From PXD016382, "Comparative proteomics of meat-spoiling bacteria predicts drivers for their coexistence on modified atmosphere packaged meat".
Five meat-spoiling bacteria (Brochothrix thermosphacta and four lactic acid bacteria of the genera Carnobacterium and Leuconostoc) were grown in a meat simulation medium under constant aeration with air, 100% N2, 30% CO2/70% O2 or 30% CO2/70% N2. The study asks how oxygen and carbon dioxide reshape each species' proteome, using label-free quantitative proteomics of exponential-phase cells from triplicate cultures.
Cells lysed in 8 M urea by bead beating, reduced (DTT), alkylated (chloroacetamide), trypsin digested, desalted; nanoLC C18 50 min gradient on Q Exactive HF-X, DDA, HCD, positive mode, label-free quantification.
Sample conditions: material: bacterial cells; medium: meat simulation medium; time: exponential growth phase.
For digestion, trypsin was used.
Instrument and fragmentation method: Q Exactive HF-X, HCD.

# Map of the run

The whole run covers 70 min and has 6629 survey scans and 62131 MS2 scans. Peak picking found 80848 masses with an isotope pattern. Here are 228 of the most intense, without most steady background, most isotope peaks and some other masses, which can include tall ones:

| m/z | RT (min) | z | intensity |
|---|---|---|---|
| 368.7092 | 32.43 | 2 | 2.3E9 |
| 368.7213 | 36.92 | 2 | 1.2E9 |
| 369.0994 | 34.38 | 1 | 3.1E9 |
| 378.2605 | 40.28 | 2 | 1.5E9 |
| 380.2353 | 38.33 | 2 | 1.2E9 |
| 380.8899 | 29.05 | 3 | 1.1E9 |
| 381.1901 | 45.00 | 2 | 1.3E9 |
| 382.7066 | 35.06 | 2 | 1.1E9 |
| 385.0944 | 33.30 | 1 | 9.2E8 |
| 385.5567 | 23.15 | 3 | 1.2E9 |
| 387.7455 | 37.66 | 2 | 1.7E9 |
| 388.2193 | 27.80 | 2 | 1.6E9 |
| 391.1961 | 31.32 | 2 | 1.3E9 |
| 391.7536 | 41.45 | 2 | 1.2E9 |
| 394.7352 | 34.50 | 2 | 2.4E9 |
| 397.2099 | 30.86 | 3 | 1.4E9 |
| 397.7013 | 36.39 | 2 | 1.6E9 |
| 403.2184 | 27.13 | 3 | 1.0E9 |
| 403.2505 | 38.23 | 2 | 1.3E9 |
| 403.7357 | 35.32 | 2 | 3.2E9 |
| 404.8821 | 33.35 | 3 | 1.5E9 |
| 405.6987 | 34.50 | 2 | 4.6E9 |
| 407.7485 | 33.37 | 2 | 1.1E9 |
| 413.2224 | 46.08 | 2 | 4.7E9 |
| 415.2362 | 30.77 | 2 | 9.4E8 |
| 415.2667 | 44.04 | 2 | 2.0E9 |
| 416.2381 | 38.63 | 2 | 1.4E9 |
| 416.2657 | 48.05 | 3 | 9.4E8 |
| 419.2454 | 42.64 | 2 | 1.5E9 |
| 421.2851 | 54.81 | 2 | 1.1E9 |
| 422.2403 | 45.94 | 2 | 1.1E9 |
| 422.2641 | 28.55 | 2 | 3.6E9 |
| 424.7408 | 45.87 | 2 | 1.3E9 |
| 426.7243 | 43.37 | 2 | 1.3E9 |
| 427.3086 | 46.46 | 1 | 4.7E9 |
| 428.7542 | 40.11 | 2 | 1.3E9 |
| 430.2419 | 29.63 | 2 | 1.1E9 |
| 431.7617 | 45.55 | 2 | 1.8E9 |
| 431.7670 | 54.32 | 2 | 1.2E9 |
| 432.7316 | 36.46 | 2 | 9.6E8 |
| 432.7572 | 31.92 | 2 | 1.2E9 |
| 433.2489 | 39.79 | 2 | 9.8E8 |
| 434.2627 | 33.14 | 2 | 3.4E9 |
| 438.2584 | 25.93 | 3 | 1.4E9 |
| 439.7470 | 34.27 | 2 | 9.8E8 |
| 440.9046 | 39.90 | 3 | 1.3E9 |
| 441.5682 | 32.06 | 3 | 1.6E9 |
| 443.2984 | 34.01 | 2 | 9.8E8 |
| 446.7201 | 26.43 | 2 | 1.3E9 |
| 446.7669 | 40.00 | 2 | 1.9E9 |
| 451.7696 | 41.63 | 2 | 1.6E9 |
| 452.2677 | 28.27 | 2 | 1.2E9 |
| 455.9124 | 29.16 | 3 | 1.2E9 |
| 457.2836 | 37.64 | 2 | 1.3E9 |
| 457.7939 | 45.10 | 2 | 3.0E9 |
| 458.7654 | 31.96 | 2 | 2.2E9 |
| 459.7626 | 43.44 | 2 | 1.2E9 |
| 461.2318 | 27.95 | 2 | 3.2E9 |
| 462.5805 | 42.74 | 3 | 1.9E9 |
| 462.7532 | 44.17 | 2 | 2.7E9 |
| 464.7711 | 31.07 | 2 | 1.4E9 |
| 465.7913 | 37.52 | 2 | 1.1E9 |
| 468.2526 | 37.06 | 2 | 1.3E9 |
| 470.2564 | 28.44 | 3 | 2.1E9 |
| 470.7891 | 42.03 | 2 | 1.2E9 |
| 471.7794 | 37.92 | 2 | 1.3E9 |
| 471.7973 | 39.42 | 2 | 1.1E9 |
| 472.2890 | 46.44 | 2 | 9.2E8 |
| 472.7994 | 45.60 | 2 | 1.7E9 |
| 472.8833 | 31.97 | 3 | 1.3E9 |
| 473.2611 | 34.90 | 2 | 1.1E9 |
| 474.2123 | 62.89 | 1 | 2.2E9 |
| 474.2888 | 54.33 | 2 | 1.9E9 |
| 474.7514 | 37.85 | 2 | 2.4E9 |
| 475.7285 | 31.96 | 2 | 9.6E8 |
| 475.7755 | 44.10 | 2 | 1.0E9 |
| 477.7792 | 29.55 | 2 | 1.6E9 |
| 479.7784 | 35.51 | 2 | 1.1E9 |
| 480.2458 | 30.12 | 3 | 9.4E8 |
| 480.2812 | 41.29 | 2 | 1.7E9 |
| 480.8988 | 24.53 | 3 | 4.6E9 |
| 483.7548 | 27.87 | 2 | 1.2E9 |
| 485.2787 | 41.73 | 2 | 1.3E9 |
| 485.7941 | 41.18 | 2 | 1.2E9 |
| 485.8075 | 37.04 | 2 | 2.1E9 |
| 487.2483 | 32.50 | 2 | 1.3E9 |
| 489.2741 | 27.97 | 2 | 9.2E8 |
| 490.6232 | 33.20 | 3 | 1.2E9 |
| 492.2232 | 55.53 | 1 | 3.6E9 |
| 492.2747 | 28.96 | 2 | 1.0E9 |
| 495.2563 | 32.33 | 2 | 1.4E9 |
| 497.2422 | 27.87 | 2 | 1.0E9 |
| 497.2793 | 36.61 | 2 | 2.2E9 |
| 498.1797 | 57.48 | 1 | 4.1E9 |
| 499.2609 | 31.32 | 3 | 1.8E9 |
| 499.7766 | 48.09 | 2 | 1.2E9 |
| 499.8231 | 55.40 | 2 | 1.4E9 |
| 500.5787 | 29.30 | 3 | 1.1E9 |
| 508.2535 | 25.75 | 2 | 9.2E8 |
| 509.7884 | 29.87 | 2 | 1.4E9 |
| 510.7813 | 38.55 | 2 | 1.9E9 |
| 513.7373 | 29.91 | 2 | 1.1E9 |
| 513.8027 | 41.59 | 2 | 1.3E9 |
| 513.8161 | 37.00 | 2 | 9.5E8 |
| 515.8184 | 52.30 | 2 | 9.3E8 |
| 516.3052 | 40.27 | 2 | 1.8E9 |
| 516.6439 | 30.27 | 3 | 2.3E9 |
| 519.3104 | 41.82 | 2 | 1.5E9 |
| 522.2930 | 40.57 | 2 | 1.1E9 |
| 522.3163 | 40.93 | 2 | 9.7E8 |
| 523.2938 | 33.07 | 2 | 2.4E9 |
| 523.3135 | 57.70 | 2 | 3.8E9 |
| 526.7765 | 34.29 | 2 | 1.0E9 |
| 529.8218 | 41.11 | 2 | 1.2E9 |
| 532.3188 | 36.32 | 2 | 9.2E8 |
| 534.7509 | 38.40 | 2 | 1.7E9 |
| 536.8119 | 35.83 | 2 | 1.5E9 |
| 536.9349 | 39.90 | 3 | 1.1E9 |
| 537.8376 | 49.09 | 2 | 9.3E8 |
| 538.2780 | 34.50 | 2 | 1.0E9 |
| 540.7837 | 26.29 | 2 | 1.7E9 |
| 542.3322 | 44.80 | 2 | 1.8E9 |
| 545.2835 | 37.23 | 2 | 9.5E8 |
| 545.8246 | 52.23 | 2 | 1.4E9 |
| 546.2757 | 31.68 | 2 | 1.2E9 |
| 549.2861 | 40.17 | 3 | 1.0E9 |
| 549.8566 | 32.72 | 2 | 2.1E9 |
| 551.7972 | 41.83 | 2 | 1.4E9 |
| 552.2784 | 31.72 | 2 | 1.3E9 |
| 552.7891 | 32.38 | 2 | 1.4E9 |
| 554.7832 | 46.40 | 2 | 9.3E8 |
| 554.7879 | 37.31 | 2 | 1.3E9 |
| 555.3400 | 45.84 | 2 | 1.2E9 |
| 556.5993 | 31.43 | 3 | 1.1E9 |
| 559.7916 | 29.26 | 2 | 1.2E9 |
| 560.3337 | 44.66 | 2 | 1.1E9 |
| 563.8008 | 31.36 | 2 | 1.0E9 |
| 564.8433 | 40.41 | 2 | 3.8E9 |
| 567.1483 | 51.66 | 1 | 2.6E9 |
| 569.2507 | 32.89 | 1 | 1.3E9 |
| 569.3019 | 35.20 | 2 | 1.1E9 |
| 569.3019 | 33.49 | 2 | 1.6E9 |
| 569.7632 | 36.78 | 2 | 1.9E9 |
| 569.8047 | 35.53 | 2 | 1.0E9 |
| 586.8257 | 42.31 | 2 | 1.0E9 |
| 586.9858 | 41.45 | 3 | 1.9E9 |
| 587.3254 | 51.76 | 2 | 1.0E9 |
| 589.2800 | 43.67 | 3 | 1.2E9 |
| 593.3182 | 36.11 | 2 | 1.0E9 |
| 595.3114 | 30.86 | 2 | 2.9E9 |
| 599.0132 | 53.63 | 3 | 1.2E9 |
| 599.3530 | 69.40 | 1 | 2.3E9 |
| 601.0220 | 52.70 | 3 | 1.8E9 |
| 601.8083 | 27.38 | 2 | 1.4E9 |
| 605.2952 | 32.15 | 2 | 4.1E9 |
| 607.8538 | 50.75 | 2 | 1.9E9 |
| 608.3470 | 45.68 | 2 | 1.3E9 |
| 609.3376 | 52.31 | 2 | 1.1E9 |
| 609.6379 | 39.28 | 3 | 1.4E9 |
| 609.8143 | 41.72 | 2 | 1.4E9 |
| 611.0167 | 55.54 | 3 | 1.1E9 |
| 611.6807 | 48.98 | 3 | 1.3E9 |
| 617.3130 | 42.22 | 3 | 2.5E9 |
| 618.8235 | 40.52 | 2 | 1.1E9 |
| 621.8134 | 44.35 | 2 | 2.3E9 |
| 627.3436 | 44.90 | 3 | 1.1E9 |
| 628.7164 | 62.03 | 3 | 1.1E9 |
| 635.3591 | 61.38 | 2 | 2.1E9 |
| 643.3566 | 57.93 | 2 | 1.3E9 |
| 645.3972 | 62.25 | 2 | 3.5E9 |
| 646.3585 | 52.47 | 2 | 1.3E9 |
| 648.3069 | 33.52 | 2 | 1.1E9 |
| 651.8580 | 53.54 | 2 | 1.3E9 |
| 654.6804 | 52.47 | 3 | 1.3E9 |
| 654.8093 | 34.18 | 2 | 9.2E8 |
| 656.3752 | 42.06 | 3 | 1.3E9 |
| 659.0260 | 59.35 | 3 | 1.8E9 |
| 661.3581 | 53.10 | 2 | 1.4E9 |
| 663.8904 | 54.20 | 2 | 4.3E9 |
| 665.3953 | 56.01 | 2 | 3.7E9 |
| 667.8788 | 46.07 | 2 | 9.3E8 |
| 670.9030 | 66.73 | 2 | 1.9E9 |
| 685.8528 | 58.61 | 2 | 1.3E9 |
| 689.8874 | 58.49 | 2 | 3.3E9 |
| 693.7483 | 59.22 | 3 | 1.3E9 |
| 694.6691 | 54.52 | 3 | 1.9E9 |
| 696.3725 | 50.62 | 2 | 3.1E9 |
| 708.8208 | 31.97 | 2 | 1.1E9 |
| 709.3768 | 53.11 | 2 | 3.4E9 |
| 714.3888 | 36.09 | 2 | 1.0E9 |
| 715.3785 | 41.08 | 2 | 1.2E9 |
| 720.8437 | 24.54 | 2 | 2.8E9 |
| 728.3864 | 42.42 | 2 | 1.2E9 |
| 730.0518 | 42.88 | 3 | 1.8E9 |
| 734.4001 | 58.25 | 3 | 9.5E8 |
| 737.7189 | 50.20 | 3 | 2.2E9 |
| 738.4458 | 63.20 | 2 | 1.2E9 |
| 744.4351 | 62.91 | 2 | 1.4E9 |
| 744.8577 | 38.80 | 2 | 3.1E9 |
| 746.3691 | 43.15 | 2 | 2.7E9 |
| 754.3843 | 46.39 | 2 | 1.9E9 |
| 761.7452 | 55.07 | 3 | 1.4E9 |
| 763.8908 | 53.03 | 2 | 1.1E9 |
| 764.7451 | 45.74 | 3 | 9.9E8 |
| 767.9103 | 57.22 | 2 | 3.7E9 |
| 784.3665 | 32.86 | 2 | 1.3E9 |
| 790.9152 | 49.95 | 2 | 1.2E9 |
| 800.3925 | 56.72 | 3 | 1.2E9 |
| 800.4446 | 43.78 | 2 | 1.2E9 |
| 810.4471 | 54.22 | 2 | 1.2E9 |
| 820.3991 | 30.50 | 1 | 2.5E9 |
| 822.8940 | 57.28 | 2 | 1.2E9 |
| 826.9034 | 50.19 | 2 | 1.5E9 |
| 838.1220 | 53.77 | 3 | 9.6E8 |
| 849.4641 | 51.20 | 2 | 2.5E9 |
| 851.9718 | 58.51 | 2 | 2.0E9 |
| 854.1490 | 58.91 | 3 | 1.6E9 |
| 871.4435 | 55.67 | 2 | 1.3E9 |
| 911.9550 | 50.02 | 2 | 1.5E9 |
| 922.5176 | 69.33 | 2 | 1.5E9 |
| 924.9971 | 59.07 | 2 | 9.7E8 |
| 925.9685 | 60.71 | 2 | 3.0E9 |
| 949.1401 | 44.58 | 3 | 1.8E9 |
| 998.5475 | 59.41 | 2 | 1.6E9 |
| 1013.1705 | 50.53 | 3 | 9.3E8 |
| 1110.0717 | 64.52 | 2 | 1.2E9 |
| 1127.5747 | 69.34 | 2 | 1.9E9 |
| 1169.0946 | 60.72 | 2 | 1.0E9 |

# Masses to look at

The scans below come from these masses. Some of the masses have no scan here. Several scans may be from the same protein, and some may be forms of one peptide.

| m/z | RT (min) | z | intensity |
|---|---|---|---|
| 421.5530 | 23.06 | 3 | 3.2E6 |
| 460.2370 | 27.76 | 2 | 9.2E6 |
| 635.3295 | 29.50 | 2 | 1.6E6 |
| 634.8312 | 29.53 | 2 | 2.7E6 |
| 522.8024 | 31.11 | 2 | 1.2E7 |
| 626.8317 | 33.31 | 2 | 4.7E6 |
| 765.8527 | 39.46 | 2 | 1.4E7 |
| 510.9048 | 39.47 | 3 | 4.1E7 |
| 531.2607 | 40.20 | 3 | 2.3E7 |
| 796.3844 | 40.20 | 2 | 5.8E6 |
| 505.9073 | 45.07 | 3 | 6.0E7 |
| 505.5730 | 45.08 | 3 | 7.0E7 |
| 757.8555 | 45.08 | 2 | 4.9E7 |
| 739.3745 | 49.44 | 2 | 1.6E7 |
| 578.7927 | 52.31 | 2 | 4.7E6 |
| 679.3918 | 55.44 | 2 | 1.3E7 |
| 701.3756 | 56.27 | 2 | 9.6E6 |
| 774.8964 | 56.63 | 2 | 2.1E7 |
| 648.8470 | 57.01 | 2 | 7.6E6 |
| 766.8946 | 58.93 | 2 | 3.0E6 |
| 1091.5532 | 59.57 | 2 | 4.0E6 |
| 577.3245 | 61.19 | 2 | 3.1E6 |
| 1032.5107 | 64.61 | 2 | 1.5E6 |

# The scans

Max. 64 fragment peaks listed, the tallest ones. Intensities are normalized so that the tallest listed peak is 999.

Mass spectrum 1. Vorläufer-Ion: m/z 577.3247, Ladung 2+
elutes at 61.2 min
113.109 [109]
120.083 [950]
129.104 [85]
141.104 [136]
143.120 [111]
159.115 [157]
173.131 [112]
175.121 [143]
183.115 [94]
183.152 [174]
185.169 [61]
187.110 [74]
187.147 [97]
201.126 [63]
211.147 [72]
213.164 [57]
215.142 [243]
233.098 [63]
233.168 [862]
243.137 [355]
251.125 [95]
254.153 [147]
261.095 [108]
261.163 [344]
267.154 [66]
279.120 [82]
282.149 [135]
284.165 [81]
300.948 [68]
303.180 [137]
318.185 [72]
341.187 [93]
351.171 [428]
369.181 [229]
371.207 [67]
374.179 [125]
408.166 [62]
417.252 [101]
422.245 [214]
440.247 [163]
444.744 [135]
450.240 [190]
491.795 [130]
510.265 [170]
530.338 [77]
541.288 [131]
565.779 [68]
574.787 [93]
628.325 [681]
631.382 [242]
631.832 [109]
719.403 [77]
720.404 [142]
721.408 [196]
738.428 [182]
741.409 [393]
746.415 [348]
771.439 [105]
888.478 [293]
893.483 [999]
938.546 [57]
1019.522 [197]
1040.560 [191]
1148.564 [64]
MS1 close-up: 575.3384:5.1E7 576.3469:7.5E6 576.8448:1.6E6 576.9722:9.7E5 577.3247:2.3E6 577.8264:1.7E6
Peak labels: 893.48 y7 | 120.08 imm. F | 233.17 a2 | 746.42 y6 | 261.16 b2 | 631.38 y5 | 1040.56 y8 | 175.12 y1 | 417.25 y3 | 530.34 y4
Putative peptide: LFFDTLLER
Match probability: 99%
Protein: ABC transporter permease/substrate-binding protein (RAK27_00120, A0AAW9JP06)

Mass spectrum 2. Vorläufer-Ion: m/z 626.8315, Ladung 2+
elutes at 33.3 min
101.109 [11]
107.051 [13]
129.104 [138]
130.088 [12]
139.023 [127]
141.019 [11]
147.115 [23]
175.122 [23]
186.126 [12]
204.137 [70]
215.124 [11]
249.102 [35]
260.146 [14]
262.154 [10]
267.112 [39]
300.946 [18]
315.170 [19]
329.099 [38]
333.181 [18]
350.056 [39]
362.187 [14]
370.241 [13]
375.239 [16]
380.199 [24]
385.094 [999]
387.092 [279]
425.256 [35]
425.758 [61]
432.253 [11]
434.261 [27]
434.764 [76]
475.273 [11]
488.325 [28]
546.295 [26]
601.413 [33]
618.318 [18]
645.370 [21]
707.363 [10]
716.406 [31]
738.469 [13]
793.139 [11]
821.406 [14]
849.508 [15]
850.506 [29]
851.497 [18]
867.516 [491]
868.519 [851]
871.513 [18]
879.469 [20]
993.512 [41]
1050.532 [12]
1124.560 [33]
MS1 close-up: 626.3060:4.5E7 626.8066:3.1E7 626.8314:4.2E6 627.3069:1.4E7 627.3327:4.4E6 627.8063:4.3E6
Peak labels: 129.10 y1-H2O | 204.14 y2 | 993.51 y9 | 1124.56 y10 | 716.41 y7 | 546.30 y5 | 147.12 y1 | 645.37 y6 | 879.47 y8 | 315.17 y3-H2O | 333.18 y3 | 618.32 precursor-NH3²⁺ | 260.15 b2 | 821.41 b7 | 130.09 y1-NH3 | 186.13 y2-H2O | 101.11 a1 | 432.25 y4 | 707.36 b6
Putative peptide: KMNYAVNVEGK
Match probability: 90%
Protein: ABC transporter permease/substrate-binding protein (RAK27_00120, A0AAW9JP06)

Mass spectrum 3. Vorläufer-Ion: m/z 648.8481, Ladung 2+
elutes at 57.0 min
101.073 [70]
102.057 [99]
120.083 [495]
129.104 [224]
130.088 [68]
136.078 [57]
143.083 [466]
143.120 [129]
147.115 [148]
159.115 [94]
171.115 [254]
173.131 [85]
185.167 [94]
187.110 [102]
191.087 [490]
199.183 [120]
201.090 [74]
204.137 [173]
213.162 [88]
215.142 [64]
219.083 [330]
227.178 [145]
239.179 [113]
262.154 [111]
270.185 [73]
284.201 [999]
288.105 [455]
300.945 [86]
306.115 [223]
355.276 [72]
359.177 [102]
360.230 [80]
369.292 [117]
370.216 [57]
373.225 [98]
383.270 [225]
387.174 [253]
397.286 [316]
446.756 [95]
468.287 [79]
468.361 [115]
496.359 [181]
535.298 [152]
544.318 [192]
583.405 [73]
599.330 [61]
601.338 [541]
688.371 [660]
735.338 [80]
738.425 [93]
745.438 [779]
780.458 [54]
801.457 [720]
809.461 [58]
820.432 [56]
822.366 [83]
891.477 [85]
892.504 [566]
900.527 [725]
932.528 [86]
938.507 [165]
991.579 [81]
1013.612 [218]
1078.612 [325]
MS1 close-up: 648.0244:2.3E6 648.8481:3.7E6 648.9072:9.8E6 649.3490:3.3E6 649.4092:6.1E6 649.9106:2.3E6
Peak labels: 745.44 y7 | 892.50 y8 | 120.08 imm. F | 191.09 a2 | 288.11 b3-H2O | 219.08 b2 | 1078.61 y10 | 387.17 b4-H2O | 129.10 y1-H2O | 306.12 b3 | 535.30 y5 | 147.12 y1 | 373.23 y7²⁺ | 446.76 y8²⁺ | 991.58 y9 | 468.29 PIGTV internal | 130.09 y1-NH3 | 599.33 PIGTVM internal
Putative peptide: SMSVFPIGTVMK
Match probability: 99%
Protein: MerR family transcriptional regulator (RAK27_06215, A0AAW9K034)
Likely interfering peptide: GLLIVLSGPSGVGK, 2+, precursor 648.91. Ions: 171.12 b2 | 204.14 y2 | 284.20 b3 | 360.23 y4 | 397.29 b4 | 496.36 b5 | 544.32 y6 | 601.34 y7 | 688.37 y8 | 801.46 y9 | 900.53 y10 | 1013.61 y11

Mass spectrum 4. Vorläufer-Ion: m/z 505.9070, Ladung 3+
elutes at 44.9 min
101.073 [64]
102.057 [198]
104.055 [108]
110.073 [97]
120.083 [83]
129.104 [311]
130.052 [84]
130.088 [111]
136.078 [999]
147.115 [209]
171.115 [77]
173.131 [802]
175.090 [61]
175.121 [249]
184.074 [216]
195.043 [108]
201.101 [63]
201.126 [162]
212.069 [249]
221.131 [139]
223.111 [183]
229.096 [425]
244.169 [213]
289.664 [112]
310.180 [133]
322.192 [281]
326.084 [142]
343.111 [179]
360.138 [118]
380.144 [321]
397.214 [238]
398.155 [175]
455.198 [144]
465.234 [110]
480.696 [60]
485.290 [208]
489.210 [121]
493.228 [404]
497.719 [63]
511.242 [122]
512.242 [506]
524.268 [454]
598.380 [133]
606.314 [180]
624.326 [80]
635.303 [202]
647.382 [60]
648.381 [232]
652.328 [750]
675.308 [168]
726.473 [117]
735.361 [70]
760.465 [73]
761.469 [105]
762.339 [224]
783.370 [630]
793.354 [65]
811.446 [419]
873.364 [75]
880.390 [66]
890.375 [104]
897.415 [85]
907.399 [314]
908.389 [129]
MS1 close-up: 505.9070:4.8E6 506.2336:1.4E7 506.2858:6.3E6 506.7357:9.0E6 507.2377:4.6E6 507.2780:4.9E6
Peak labels: 136.08 imm. Y | 512.24 y4 | 493.23 b4-H2O | 380.14 b3-H2O | 129.10 y1-H2O | 397.21 y3 | 762.34 y6 | 147.12 y1 | 102.06 a1 | 606.31 b5-H2O | 398.16 b3 | 675.31 y5 | 310.18 y2 | 511.24 b4 | 130.09 y1-NH3 | 104.06 imm. M | 110.07 imm. H | 624.33 b5 | 735.36 b6-H2O
Putative peptide: EMHLLESYDSYK with an M+1 precursor
Match probability: 99%
Protein: DNA-directed RNA polymerase subunit omega (rpoZ, A0AAW9K9V3)

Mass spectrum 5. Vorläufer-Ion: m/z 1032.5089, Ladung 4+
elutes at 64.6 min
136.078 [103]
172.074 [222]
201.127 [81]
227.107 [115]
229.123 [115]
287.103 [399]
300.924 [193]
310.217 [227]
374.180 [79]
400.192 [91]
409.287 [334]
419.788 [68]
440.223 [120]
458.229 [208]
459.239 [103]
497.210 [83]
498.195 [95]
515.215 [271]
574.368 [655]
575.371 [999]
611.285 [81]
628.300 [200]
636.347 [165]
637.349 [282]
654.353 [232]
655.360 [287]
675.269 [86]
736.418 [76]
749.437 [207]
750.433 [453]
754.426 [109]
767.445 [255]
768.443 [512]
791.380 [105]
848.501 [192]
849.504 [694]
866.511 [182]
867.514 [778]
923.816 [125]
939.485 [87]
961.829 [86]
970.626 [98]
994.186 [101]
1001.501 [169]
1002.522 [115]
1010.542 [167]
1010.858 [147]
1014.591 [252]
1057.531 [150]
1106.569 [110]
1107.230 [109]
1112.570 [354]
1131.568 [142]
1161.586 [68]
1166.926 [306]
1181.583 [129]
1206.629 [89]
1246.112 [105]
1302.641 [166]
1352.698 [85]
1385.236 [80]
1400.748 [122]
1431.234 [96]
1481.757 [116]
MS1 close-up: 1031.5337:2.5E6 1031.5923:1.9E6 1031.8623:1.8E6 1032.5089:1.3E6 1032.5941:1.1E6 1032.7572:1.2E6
Peak labels: 287.10 b3 | 1112.57 y29³⁺ | 1166.93 y30³⁺ | 637.35 y5 | 515.22 b5 | 172.07 b2 | 628.30 b6 | 1302.64 y22²⁺ | 1057.53 y18²⁺ | 1181.58 y20²⁺ | 1481.76 y26²⁺ | 229.12 y4-NH3²⁺ | 791.38 b7 | 1246.11 y21²⁺ | 136.08 imm. Y | 1431.23 y25²⁺ | 498.20 b5-NH3 | 400.19 b4 | 497.21 b5-H2O | 611.29 b6-NH3 | 201.13 y2-NH3 | 736.42 y6
Putative peptide: NGDIDIYPEFTGTVLETFLEENAETHNPDKVYQQAK with an M+1 precursor
Match probability: 60%
Protein: ABC transporter permease/substrate-binding protein (RAK27_00120, A0AAW9JP06), if the peptide is right

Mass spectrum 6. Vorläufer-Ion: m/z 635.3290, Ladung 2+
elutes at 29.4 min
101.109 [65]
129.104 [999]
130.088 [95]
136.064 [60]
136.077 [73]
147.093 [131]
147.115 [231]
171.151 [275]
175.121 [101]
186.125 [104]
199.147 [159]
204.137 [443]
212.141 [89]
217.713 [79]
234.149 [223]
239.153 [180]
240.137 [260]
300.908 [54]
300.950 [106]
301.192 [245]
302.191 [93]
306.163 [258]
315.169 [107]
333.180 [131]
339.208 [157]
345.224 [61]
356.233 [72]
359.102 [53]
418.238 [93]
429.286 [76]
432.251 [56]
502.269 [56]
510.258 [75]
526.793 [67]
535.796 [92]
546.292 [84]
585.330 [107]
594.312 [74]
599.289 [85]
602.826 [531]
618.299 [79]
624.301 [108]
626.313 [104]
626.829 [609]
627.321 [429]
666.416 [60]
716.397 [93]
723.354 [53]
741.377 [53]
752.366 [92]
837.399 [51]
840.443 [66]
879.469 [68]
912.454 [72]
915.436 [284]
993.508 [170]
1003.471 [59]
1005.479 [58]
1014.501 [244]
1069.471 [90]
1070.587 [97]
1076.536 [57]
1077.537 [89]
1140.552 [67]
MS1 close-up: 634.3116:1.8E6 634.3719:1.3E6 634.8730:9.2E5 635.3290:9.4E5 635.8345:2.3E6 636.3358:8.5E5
Peak labels: 129.10 y1-H2O | 602.83 precursor-CH4SO²⁺ | 204.14 y2 | 147.12 y1 | 993.51 y9 | 333.18 y3 | 315.17 y3-H2O | 186.13 y2-H2O | 626.31 precursor-NH3²⁺ | 130.09 y1-NH3 | 716.40 y7 | 212.14 b2-CH4SO | 546.29 y5 | 136.08 imm. Y | 879.47 y8 | 1140.55 y10 | 101.11 a1 | 432.25 y4 | 723.35 b6 | 837.40 b7
Putative peptide: KM(+15.99)NYAVNVEGK with an M+1 precursor
Match probability: 99%
Protein: ABC transporter permease/substrate-binding protein (RAK27_00120, A0AAW9JP06)

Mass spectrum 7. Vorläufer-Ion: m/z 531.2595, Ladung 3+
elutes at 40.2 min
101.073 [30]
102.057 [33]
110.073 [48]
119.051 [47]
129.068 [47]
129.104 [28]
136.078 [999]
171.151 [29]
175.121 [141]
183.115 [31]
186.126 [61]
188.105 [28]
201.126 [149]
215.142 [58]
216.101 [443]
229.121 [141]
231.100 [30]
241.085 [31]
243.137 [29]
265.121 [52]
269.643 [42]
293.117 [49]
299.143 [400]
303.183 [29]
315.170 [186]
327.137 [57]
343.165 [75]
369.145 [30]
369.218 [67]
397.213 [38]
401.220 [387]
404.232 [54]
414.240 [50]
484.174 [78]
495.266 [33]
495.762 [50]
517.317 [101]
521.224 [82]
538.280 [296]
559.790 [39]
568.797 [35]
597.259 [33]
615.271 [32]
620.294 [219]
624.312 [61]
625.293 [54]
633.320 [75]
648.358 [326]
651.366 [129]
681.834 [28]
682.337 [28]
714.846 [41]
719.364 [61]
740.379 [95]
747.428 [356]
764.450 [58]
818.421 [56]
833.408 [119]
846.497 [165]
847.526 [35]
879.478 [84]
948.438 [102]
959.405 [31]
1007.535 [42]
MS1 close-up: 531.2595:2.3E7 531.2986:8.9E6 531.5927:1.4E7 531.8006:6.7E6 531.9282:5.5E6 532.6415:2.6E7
Peak labels: 136.08 imm. Y | 299.14 a2 | 401.22 y3 | 747.43 y6-NH3 | 538.28 y4 | 201.13 DL-CO internal | 175.12 y1 | 229.12 DL internal | 651.37 y5 | 879.48 y7 | 633.32 y10²⁺ | 624.31 y10-H2O²⁺ | 764.45 y6 | 327.14 b2 | 265.12 YE-CO internal | 495.76 y8-NH3²⁺ | 293.12 YE internal | 110.07 imm. H | 269.64 y4²⁺ | 1007.54 y8 | 714.85 y11²⁺ | 559.79 y9-H2O²⁺ | 568.80 y9²⁺ | 102.06 imm. E | 495.27 y8-H2O²⁺ | 101.07 imm. Q
Putative peptide: YYEEQDLIHPER
Match probability: 99%
Protein: MerR family transcriptional regulator (RAK27_06215, A0AAW9K034)
Likely interfering peptide: TNVVMLTQR, 2+, precursor 531.30. Ions: 216.10 b2 | 303.18 y2 | 315.17 b3 | 404.23 y3 | 414.24 b4 | 517.32 y4 | 648.36 y5 | 846.50 y7

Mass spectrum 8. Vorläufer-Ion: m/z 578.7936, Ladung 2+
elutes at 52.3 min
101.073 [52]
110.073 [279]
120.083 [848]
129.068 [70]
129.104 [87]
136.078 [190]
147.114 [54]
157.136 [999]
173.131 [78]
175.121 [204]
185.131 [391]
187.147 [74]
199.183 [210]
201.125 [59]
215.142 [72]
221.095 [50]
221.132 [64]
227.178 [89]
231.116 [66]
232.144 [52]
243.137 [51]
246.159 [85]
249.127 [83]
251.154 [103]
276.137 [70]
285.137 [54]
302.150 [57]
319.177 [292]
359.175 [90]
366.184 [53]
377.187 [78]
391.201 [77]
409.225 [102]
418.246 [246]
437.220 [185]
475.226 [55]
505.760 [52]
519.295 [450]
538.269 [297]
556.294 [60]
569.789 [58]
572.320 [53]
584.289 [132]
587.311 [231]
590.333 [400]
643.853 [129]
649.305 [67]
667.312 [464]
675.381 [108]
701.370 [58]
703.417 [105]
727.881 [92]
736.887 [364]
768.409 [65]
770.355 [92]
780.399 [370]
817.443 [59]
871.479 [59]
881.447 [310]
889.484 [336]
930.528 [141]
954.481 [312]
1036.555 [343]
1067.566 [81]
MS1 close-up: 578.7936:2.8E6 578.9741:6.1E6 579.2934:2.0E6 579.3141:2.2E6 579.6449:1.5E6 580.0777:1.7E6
Peak labels: 120.08 imm. F | 667.31 y5 | 780.40 y6 | 881.45 y7 | 538.27 y4 | 175.12 y1 | 359.18 b4-H2O | 377.19 b4 | 391.20 y3 | 129.07 b2 | 276.14 b3 | 649.31 y5-H2O | 569.79 precursor-H2O²⁺ | 101.07 a2 | 505.76 y8-H2O²⁺
Putative peptide: AGFTLEFTDR
Match probability: 99%
Protein: ABC transporter permease/substrate-binding protein (RAK27_00120, A0AAW9JP06)

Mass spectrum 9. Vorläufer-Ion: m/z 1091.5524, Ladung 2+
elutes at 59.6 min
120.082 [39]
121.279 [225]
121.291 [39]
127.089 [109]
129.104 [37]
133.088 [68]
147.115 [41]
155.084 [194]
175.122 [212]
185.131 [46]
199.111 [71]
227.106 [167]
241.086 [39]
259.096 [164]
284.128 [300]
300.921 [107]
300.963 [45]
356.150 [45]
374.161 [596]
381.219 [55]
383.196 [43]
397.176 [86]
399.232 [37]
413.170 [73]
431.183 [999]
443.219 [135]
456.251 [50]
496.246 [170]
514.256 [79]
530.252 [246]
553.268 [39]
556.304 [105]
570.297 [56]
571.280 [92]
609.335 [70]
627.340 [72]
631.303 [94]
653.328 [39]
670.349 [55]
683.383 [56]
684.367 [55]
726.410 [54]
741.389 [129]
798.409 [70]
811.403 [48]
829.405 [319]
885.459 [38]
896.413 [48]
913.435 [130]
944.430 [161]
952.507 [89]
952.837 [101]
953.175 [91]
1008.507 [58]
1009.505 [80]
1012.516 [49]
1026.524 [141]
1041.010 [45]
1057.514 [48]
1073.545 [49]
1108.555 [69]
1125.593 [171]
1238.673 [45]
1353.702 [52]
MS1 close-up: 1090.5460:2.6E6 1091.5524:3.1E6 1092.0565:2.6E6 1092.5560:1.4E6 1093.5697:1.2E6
Peak labels: 431.18 y4 | 374.16 y3 | 829.41 y8 | 284.13 GPE internal | 530.25 y5 | 155.08 GP internal | 1125.59 b11 | 227.11 PE internal | 259.10 y2-H2O | 944.43 y9 | 1026.52 b10 | 443.22 b4 | 913.44 b9 | 741.39 b7 | 127.09 GP-CO internal | 556.30 b5 | 631.30 y6 | 1009.51 b10-NH3 | 413.17 y4-H2O | 199.11 PT internal | 798.41 b8 | 1008.51 b10-H2O | 670.35 b6 | 1353.70 b13 | 456.25 PTTVG internal | 896.41 b9-NH3 | 1057.51 y10 | 185.13 b2 | 1238.67 b12 | 356.15 y3-H2O | 383.20 VGPE internal | 653.33 b6-NH3
Putative peptide: ALEEINAGDLVIDPTTVGPEE
Match probability: 99%
Protein: DNA-directed RNA polymerase subunit omega (rpoZ, A0AAW9K9V3)

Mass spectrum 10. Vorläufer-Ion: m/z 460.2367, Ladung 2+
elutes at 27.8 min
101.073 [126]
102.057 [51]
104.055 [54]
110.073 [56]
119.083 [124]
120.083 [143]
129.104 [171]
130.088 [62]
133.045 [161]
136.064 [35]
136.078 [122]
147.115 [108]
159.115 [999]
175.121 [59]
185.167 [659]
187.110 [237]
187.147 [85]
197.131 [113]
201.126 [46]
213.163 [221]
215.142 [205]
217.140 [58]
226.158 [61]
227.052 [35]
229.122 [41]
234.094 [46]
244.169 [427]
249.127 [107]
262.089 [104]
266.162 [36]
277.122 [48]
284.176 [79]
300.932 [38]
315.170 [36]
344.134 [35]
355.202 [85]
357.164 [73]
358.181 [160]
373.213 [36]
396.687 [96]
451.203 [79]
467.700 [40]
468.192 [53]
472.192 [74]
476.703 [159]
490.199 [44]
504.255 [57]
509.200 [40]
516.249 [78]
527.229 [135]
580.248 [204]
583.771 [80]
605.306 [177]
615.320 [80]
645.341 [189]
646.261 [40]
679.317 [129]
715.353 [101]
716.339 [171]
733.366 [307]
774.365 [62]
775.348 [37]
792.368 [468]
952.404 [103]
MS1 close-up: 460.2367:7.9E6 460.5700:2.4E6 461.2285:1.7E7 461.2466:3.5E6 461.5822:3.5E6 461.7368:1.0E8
Peak labels: 159.12 a2 | 244.17 y2 | 733.37 y6 | 187.11 b2 | 605.31 y5 | 716.34 y6-NH3 | 129.10 y1-H2O | 358.18 y6-H2O²⁺ | 101.07 imm. Q | 147.12 y1 | 715.35 y6-H2O | 355.20 y3-H2O | 130.09 y1-NH3 | 226.16 y2-H2O | 504.26 y4 | 104.06 imm. M | 102.06 imm. E | 315.17 b3 | 373.21 y3
Putative peptide: SVQTMEPK
Match probability: 99%
Protein: ABC transporter permease/substrate-binding protein (RAK27_00120, A0AAW9JP06)

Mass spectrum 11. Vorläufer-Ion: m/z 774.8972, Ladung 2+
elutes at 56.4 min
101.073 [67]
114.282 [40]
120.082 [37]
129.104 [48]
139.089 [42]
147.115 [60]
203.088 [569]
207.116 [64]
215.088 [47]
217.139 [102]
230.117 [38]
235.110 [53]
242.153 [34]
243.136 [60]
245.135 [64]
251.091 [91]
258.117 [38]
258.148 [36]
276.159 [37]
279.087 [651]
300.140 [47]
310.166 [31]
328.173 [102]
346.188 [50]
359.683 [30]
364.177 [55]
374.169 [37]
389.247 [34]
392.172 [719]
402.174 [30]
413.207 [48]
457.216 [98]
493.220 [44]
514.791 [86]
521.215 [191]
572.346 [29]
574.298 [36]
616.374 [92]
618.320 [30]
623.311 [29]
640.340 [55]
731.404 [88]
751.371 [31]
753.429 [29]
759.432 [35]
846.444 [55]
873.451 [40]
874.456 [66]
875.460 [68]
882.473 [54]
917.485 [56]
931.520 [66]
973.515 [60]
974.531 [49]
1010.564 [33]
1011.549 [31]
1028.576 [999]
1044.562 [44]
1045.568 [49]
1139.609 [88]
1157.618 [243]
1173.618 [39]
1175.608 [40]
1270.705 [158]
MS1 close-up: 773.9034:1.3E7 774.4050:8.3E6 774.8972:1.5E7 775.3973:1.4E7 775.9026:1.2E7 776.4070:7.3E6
Peak labels: 1028.58 y9 | 392.17 b3 | 279.09 b2 | 1157.62 y10 | 521.22 b4 | 1270.71 y11 | 328.17 b3-CH4SO | 217.14 ML-CO internal | 457.22 b4-CH4SO | 616.37 y5 | 251.09 a2 | 731.40 y6 | 1139.61 y10-H2O | 514.79 y9²⁺ | 931.52 y8 | 245.14 ML internal | 243.14 LE internal | 147.12 y1 | 640.34 PSIDNL internal | 364.18 a3 | 129.10 y1-H2O | 413.21 PSID internal | 215.09 b2-CH4SO | 493.22 a4 | 276.16 y2 | 258.15 y2-H2O | 389.25 y3 | 1010.56 y9-H2O | 1011.55 y9-NH3
Putative peptide: M(+15.99)MLEPSIDNLLEK
Match probability: 70%
Other candidates: MM(+15.99)LEPSIDNLLEK (30%)
The peaks do not settle the modification site.
Protein: DNA-directed RNA polymerase subunit omega (rpoZ, A0AAW9K9V3)

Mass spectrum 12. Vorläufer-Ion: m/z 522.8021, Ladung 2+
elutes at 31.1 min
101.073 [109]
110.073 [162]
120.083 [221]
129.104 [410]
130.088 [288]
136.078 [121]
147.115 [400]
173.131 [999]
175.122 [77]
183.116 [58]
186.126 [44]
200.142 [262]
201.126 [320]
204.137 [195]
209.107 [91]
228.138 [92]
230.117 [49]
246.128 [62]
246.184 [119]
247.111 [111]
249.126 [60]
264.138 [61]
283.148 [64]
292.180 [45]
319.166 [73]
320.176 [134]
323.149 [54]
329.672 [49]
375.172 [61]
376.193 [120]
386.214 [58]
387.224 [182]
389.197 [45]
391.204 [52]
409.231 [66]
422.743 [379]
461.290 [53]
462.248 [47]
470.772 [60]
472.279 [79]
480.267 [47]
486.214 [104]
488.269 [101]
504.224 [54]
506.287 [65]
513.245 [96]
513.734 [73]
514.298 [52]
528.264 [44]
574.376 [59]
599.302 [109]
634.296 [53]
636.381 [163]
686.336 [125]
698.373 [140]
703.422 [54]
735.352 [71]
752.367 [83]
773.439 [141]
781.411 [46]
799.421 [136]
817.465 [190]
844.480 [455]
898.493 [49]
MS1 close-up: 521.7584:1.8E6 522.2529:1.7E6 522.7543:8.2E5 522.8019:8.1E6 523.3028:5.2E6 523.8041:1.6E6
Peak labels: 173.13 a2 | 844.48 y7 | 129.10 y1-H2O | 147.12 y1 | 422.74 y7²⁺ | 201.13 b2 | 130.09 y1-NH3 | 387.22 y6²⁺ | 636.38 y5 | 110.07 imm. H | 773.44 y6 | 799.42 b7 | 686.34 b6 | 136.08 imm. Y | 246.18 y2 | 486.21 AHNY internal | 209.11 AH internal | 472.28 y8²⁺ | 183.12 b2-H2O | 323.15 AHN internal | 391.20 NYL internal | 898.49 b8 | 781.41 b7-H2O | 528.26 HNYL internal
Putative peptide: TVAHNYLVK
Match probability: 99%
Protein: ABC transporter permease/substrate-binding protein (RAK27_00120, A0AAW9JP06)

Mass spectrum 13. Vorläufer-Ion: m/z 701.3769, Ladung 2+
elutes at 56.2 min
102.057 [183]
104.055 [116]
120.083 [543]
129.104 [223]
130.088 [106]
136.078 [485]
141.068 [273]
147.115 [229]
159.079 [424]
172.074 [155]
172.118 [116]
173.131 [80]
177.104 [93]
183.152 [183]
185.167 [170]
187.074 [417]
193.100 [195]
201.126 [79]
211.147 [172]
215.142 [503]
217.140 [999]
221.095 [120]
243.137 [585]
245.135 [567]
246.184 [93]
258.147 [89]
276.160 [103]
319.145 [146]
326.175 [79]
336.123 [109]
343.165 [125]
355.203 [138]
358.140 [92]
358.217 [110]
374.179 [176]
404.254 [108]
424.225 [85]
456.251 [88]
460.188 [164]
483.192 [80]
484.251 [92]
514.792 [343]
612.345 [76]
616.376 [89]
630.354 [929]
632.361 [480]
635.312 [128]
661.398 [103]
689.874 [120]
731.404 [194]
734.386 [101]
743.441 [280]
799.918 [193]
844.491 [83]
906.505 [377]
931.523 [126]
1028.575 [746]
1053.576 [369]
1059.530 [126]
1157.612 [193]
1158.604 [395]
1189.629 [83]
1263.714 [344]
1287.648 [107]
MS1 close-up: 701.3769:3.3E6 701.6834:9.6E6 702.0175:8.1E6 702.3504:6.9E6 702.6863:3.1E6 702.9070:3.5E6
Peak labels: 217.14 a2 | 1028.58 y9 | 245.14 b2 | 514.79 y9²⁺ | 147.12 y1 | 129.10 y1-H2O | 731.40 y6 | 1157.61 y10 | 102.06 imm. E | 374.18 b3 | 931.52 y8 | 343.17 IDN internal | 104.06 imm. M | 130.09 y1-NH3 | 276.16 y2 | 616.38 y5 | 258.15 y2-H2O | 456.25 IDNL internal | 844.49 y7
Putative peptide: MLEPSIDNLLEK
Match probability: 99%
Protein: DNA-directed RNA polymerase subunit omega (rpoZ, A0AAW9K9V3)
Likely interfering peptide: GENGFGYDPLFYLPEKEK, 3+, precursor 701.68. Ions: 187.07 b2 | 358.14 b4 | 404.25 y3 | 630.35 y5 | 743.44 y6 | 906.51 y7 | 1053.58 y8 | 1263.71 y10

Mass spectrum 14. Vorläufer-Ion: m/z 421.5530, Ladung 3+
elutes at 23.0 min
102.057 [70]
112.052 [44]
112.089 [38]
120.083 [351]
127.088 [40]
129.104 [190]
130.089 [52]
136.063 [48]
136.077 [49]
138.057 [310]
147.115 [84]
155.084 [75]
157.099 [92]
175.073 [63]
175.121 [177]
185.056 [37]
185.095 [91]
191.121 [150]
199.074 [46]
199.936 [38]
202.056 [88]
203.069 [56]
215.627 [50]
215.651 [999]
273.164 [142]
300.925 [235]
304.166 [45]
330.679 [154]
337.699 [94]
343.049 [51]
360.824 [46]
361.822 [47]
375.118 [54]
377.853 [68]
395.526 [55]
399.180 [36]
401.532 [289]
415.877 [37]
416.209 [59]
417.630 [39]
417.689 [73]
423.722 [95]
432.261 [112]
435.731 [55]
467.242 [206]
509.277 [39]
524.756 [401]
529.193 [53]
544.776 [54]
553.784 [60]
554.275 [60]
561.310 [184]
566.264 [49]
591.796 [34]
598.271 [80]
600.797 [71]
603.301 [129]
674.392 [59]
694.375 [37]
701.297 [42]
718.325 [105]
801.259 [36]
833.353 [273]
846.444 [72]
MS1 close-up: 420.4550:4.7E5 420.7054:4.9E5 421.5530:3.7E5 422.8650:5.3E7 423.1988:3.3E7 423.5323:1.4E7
Peak labels: 215.65 y3²⁺ | 120.08 b2-NH3²⁺ | 833.35 b7 | 175.12 y1 | 330.68 y5²⁺ | 273.16 y4²⁺ | 603.30 b5 | 718.33 b6 | 701.30 b6-NH3 | 112.09 imm. R-NH3 | 415.88 precursor-NH3³⁺
Putative peptide: RVMTDDDVRR
Match probability: 50%
Protein: MerR family transcriptional regulator (RAK27_06215, A0AAW9K034), if the peptide is right

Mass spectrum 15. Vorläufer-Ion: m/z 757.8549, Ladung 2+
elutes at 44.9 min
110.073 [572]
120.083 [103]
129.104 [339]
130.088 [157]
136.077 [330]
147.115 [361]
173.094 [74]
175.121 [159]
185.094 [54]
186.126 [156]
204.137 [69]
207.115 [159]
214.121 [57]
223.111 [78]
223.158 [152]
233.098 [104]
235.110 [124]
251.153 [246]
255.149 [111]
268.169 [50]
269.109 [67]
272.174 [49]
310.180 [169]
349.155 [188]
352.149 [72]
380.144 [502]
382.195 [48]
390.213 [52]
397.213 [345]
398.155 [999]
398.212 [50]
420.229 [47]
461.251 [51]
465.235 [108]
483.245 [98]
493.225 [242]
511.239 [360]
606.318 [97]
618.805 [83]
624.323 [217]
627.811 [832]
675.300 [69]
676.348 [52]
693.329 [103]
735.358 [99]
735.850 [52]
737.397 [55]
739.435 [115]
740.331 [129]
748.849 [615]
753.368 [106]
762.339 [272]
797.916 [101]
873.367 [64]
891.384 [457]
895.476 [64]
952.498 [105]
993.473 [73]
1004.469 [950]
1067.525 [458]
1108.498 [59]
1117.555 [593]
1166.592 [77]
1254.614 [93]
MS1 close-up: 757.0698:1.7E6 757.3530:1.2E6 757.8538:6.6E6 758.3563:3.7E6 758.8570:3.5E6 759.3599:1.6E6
Peak labels: 398.16 b3 | 1004.47 y8 | 627.81 y10²⁺ | 748.85 precursor-H2O²⁺ | 1117.56 y9 | 110.07 imm. H | 380.14 b3-H2O | 891.38 y7 | 147.12 y1 | 511.24 b4 | 397.21 y3 | 129.10 y1-H2O | 136.08 imm. Y | 762.34 y6 | 251.15 HL internal | 493.23 b4-H2O | 624.32 b5 | 310.18 y2 | 130.09 y1-NH3 | 223.16 HL-CO internal | 753.37 b6 | 233.10 a2 | 693.33 y11²⁺ | 735.36 b6-H2O | 483.25 a4 | 606.32 b5-H2O | 1254.61 y10 | 618.81 y10-H2O²⁺ | 675.30 y5 | 269.11 MH internal | 873.37 y7-H2O | 382.20 MHL internal
Putative peptide: EMHLLESYDSYK
Match probability: 99%
Protein: DNA-directed RNA polymerase subunit omega (rpoZ, A0AAW9K9V3)

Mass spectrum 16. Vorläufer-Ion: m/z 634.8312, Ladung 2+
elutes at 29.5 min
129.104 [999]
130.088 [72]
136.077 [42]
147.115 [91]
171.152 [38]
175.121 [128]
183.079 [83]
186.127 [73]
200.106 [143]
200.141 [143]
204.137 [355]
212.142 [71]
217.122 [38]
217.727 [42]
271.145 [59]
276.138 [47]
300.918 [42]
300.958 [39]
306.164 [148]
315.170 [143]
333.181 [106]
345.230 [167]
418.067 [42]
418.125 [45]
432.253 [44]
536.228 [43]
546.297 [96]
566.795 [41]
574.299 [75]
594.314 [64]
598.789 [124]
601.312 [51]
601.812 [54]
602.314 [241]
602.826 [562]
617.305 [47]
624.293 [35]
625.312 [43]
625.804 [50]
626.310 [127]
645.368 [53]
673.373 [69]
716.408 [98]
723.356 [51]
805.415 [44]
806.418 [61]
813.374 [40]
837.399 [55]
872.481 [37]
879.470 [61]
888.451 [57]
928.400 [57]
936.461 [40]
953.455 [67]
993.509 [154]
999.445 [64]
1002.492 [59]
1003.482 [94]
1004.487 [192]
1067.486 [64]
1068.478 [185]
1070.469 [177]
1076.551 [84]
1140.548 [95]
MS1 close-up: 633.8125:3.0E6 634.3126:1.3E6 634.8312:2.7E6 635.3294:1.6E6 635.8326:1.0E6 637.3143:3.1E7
Compared with scan 2, this peptide measures about 16.00 Da heavier. Recurring here: that scan's y2, y3, y4, y5, y6, y7, y8 and y9. Moved by the same mass: scan 2's b2 to 276.14, b6 to 723.36, b7 to 837.40, y10 to 1140.55.
Peak labels: 129.10 y1-H2O | 602.83 precursor-CH4SO²⁺ | 204.14 y2 | 993.51 y9 | 315.17 y3-H2O | 626.31 precursor-NH3²⁺ | 333.18 y3 | 716.41 y7 | 546.30 y5 | 1140.55 y10 | 147.12 y1 | 1076.55 y10-CH4SO | 186.13 y2-H2O | 130.09 y1-NH3 | 212.14 b2-CH4SO | 879.47 y8 | 837.40 b7 | 645.37 y6 | 723.36 b6 | 276.14 b2 | 432.25 y4 | 536.23 b4-NH3 | 136.08 imm. Y | 936.46 b8 | 872.48 b8-CH4SO | 624.29 b5
Putative peptide: KM(+15.99)NYAVNVEGK
Match probability: 90%
Protein: ABC transporter permease/substrate-binding protein (RAK27_00120, A0AAW9JP06)

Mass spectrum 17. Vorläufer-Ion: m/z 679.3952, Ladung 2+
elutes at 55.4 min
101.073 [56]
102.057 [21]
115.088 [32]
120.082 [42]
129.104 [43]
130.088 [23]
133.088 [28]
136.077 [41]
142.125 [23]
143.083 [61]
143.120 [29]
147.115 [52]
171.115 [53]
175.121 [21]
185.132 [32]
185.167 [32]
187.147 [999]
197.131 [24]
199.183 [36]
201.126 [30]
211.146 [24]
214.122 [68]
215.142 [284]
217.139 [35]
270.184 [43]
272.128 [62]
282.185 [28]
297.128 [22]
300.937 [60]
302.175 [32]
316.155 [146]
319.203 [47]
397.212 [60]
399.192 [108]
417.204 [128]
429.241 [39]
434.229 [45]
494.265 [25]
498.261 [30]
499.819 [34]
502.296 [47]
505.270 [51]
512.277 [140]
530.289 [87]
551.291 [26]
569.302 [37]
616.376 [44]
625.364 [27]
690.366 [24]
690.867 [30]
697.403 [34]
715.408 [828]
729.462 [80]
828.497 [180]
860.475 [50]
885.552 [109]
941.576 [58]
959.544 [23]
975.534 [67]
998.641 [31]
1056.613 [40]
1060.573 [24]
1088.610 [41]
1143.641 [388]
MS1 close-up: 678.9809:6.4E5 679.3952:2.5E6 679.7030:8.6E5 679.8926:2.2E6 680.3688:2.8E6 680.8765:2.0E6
Peak labels: 187.15 a2 | 715.41 y7 | 1143.64 y11 | 215.14 b2 | 828.50 y8 | 316.16 ISD internal | 512.28 b5-H2O | 417.20 b4 | 399.19 b4-H2O | 530.29 b5 | 397.21 PLAD internal | 941.58 y9 | 147.12 y1 | 505.27 y5 | 319.20 y3 | 502.30 a5 | 434.23 y4 | 129.10 y1-H2O | 1056.61 y10 | 429.24 ISDL internal | 569.30 PLADTA internal | 697.40 y7-H2O | 302.18 b3 | 185.13 LA internal | 201.13 y2-NH3 | 498.26 PLADT internal | 282.19 PLA internal | 625.36 b6-H2O | 211.15 IP internal | 197.13 b2-H2O | 130.09 y1-NH3
Putative peptide: TISDLIPLADTAK
Match probability: 99%
Protein: ABC transporter permease/substrate-binding protein (RAK27_00120, A0AAW9JP06)

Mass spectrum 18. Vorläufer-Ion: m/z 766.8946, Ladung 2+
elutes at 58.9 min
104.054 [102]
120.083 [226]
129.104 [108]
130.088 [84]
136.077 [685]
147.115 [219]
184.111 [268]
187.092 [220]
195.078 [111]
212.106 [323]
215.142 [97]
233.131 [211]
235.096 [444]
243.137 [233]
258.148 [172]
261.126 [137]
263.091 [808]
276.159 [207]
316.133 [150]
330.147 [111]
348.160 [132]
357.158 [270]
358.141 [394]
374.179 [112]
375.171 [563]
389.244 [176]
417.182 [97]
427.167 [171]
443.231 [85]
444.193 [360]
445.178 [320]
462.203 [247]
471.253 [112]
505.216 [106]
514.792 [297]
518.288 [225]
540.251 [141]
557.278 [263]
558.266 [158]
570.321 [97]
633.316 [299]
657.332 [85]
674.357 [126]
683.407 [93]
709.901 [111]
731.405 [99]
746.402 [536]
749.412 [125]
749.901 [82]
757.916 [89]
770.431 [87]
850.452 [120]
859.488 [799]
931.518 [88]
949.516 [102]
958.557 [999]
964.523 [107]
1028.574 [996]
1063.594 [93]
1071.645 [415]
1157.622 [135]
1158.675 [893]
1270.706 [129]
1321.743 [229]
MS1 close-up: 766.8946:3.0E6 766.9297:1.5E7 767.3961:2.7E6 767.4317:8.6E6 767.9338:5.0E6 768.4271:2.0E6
Relative to scan 13, this peptide measures about 131.04 Da heavier. Recurring here: that scan's y1, y2, y6, y8, y9, y9²⁺ and y10. Moved by the same mass: scan 13's b3 to 505.22 (b4 here).
Peak labels: 1028.57 y9 | 263.09 b2 | 235.10 a2 | 514.79 y9²⁺ | 147.12 y1 | 276.16 y2 | 389.24 y3 | 258.15 y2-H2O | 1157.62 y10 | 1270.71 y11 | 374.18 MLE internal | 129.10 y1-H2O | 505.22 b4 | 104.05 imm. M | 731.41 y6 | 931.52 y8 | 130.09 y1-NH3
Putative peptide: MMLEPSIDNLLEK
Match probability: 90%
Protein: DNA-directed RNA polymerase subunit omega (rpoZ, A0AAW9K9V3)

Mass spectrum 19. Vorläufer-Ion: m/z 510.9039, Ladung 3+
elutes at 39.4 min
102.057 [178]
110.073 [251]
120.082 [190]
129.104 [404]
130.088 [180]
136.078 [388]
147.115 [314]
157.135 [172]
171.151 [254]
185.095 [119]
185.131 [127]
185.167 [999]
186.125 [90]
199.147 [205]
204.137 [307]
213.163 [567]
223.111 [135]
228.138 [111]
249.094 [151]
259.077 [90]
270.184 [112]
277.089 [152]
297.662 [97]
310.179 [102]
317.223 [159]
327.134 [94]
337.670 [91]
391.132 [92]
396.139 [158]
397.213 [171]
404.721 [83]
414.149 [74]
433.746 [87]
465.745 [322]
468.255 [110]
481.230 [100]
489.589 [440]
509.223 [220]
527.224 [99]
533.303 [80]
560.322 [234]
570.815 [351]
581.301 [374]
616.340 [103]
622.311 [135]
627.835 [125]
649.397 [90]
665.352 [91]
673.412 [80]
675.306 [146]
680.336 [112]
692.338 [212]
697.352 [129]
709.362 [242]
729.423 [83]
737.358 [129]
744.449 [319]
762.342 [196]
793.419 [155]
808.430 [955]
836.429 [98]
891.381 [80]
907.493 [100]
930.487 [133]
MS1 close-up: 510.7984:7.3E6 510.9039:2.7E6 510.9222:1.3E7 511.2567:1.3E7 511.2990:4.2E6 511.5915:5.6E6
Relative to scan 15, this peptide measures about 15.99 Da heavier. The peaks in common include scan 15's y1, y2, y3, y5, y6 and y7. Moved by the same mass: that scan's b3 to 414.15.
Peak labels: 129.10 y1-H2O | 136.08 imm. Y | 147.12 y1 | 110.07 imm. H | 509.22 b4-H2O | 762.34 y6 | 130.09 y1-NH3 | 102.06 a1 | 397.21 y3 | 396.14 b3-H2O | 277.09 b2 | 249.09 a2 | 675.31 y5 | 622.31 b5-H2O | 310.18 y2 | 259.08 b2-H2O | 891.38 y7 | 414.15 b3
Putative peptide: EM(+15.99)HLLESYDSYK
Match probability: 99%
Protein: DNA-directed RNA polymerase subunit omega (rpoZ, A0AAW9K9V3)

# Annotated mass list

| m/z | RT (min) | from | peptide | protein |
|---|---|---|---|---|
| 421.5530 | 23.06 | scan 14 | RVMTDDDVRR (uncertain) | MerR family transcriptional regulator (A0AAW9K034), if the peptide is right |
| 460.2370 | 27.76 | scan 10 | SVQTMEPK | ABC transporter permease/substrate-binding protein (A0AAW9JP06) |
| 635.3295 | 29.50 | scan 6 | KM(+15.99)NYAVNVEGK with an M+1 precursor | ABC transporter permease/substrate-binding protein (A0AAW9JP06) |
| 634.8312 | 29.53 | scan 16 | KM(+15.99)NYAVNVEGK | ABC transporter permease/substrate-binding protein (A0AAW9JP06) |
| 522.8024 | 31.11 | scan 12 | TVAHNYLVK | ABC transporter permease/substrate-binding protein (A0AAW9JP06) |
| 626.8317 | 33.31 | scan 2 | KMNYAVNVEGK | ABC transporter permease/substrate-binding protein (A0AAW9JP06) |
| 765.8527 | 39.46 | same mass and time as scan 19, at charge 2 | EM(+15.99)HLLESYDSYK | rpoZ |
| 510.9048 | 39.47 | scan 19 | EM(+15.99)HLLESYDSYK | rpoZ |
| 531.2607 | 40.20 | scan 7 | YYEEQDLIHPER | MerR family transcriptional regulator (A0AAW9K034) |
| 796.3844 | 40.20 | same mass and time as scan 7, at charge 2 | YYEEQDLIHPER | MerR family transcriptional regulator (A0AAW9K034) |
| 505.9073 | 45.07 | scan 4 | EMHLLESYDSYK with an M+1 precursor | rpoZ |
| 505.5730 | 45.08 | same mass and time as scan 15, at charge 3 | EMHLLESYDSYK | rpoZ |
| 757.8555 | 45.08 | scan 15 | EMHLLESYDSYK | rpoZ |
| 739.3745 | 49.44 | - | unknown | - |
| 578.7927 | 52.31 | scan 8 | AGFTLEFTDR | ABC transporter permease/substrate-binding protein (A0AAW9JP06) |
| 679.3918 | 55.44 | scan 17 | TISDLIPLADTAK | ABC transporter permease/substrate-binding protein (A0AAW9JP06) |
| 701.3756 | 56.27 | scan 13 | MLEPSIDNLLEK | rpoZ |
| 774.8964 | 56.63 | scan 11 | M(+15.99)MLEPSIDNLLEK (site uncertain) | rpoZ |
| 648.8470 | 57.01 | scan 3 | SMSVFPIGTVMK | MerR family transcriptional regulator (A0AAW9K034) |
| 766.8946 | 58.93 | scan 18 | MMLEPSIDNLLEK | rpoZ |
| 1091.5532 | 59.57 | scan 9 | ALEEINAGDLVIDPTTVGPEE | rpoZ |
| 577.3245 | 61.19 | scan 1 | LFFDTLLER | ABC transporter permease/substrate-binding protein (A0AAW9JP06) |
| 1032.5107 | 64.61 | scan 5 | NGDIDIYPEFTGTVLETFLEENAETHNPDKVYQQAK with an M+1 precursor (uncertain) | ABC transporter permease/substrate-binding protein (A0AAW9JP06), if the peptide is right |

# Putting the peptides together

- Scans 1, 2, 6, 8, 10, 12, 16 and 17: 6 peptides of ABC transporter permease/substrate-binding protein (RAK27_00120, A0AAW9JP06). These scans cover residues 3-11, 355-377, 394-401, 477-487 and 491-499 of its 505 residues. Scan 5 may belong here too.
- Scans 3 and 7: 2 peptides of MerR family transcriptional regulator (RAK27_06215, A0AAW9K034). These scans cover residues 9-20 and 31-42 of its 130 residues. Scan 14 may belong here too.
- Scans 4, 9, 11, 13, 15, 18 and 19: 4 peptides of DNA-directed RNA polymerase subunit omega (rpoZ, A0AAW9K9V3). These scans cover residues 1-13, 35-46 and 51-71 of its 71 residues.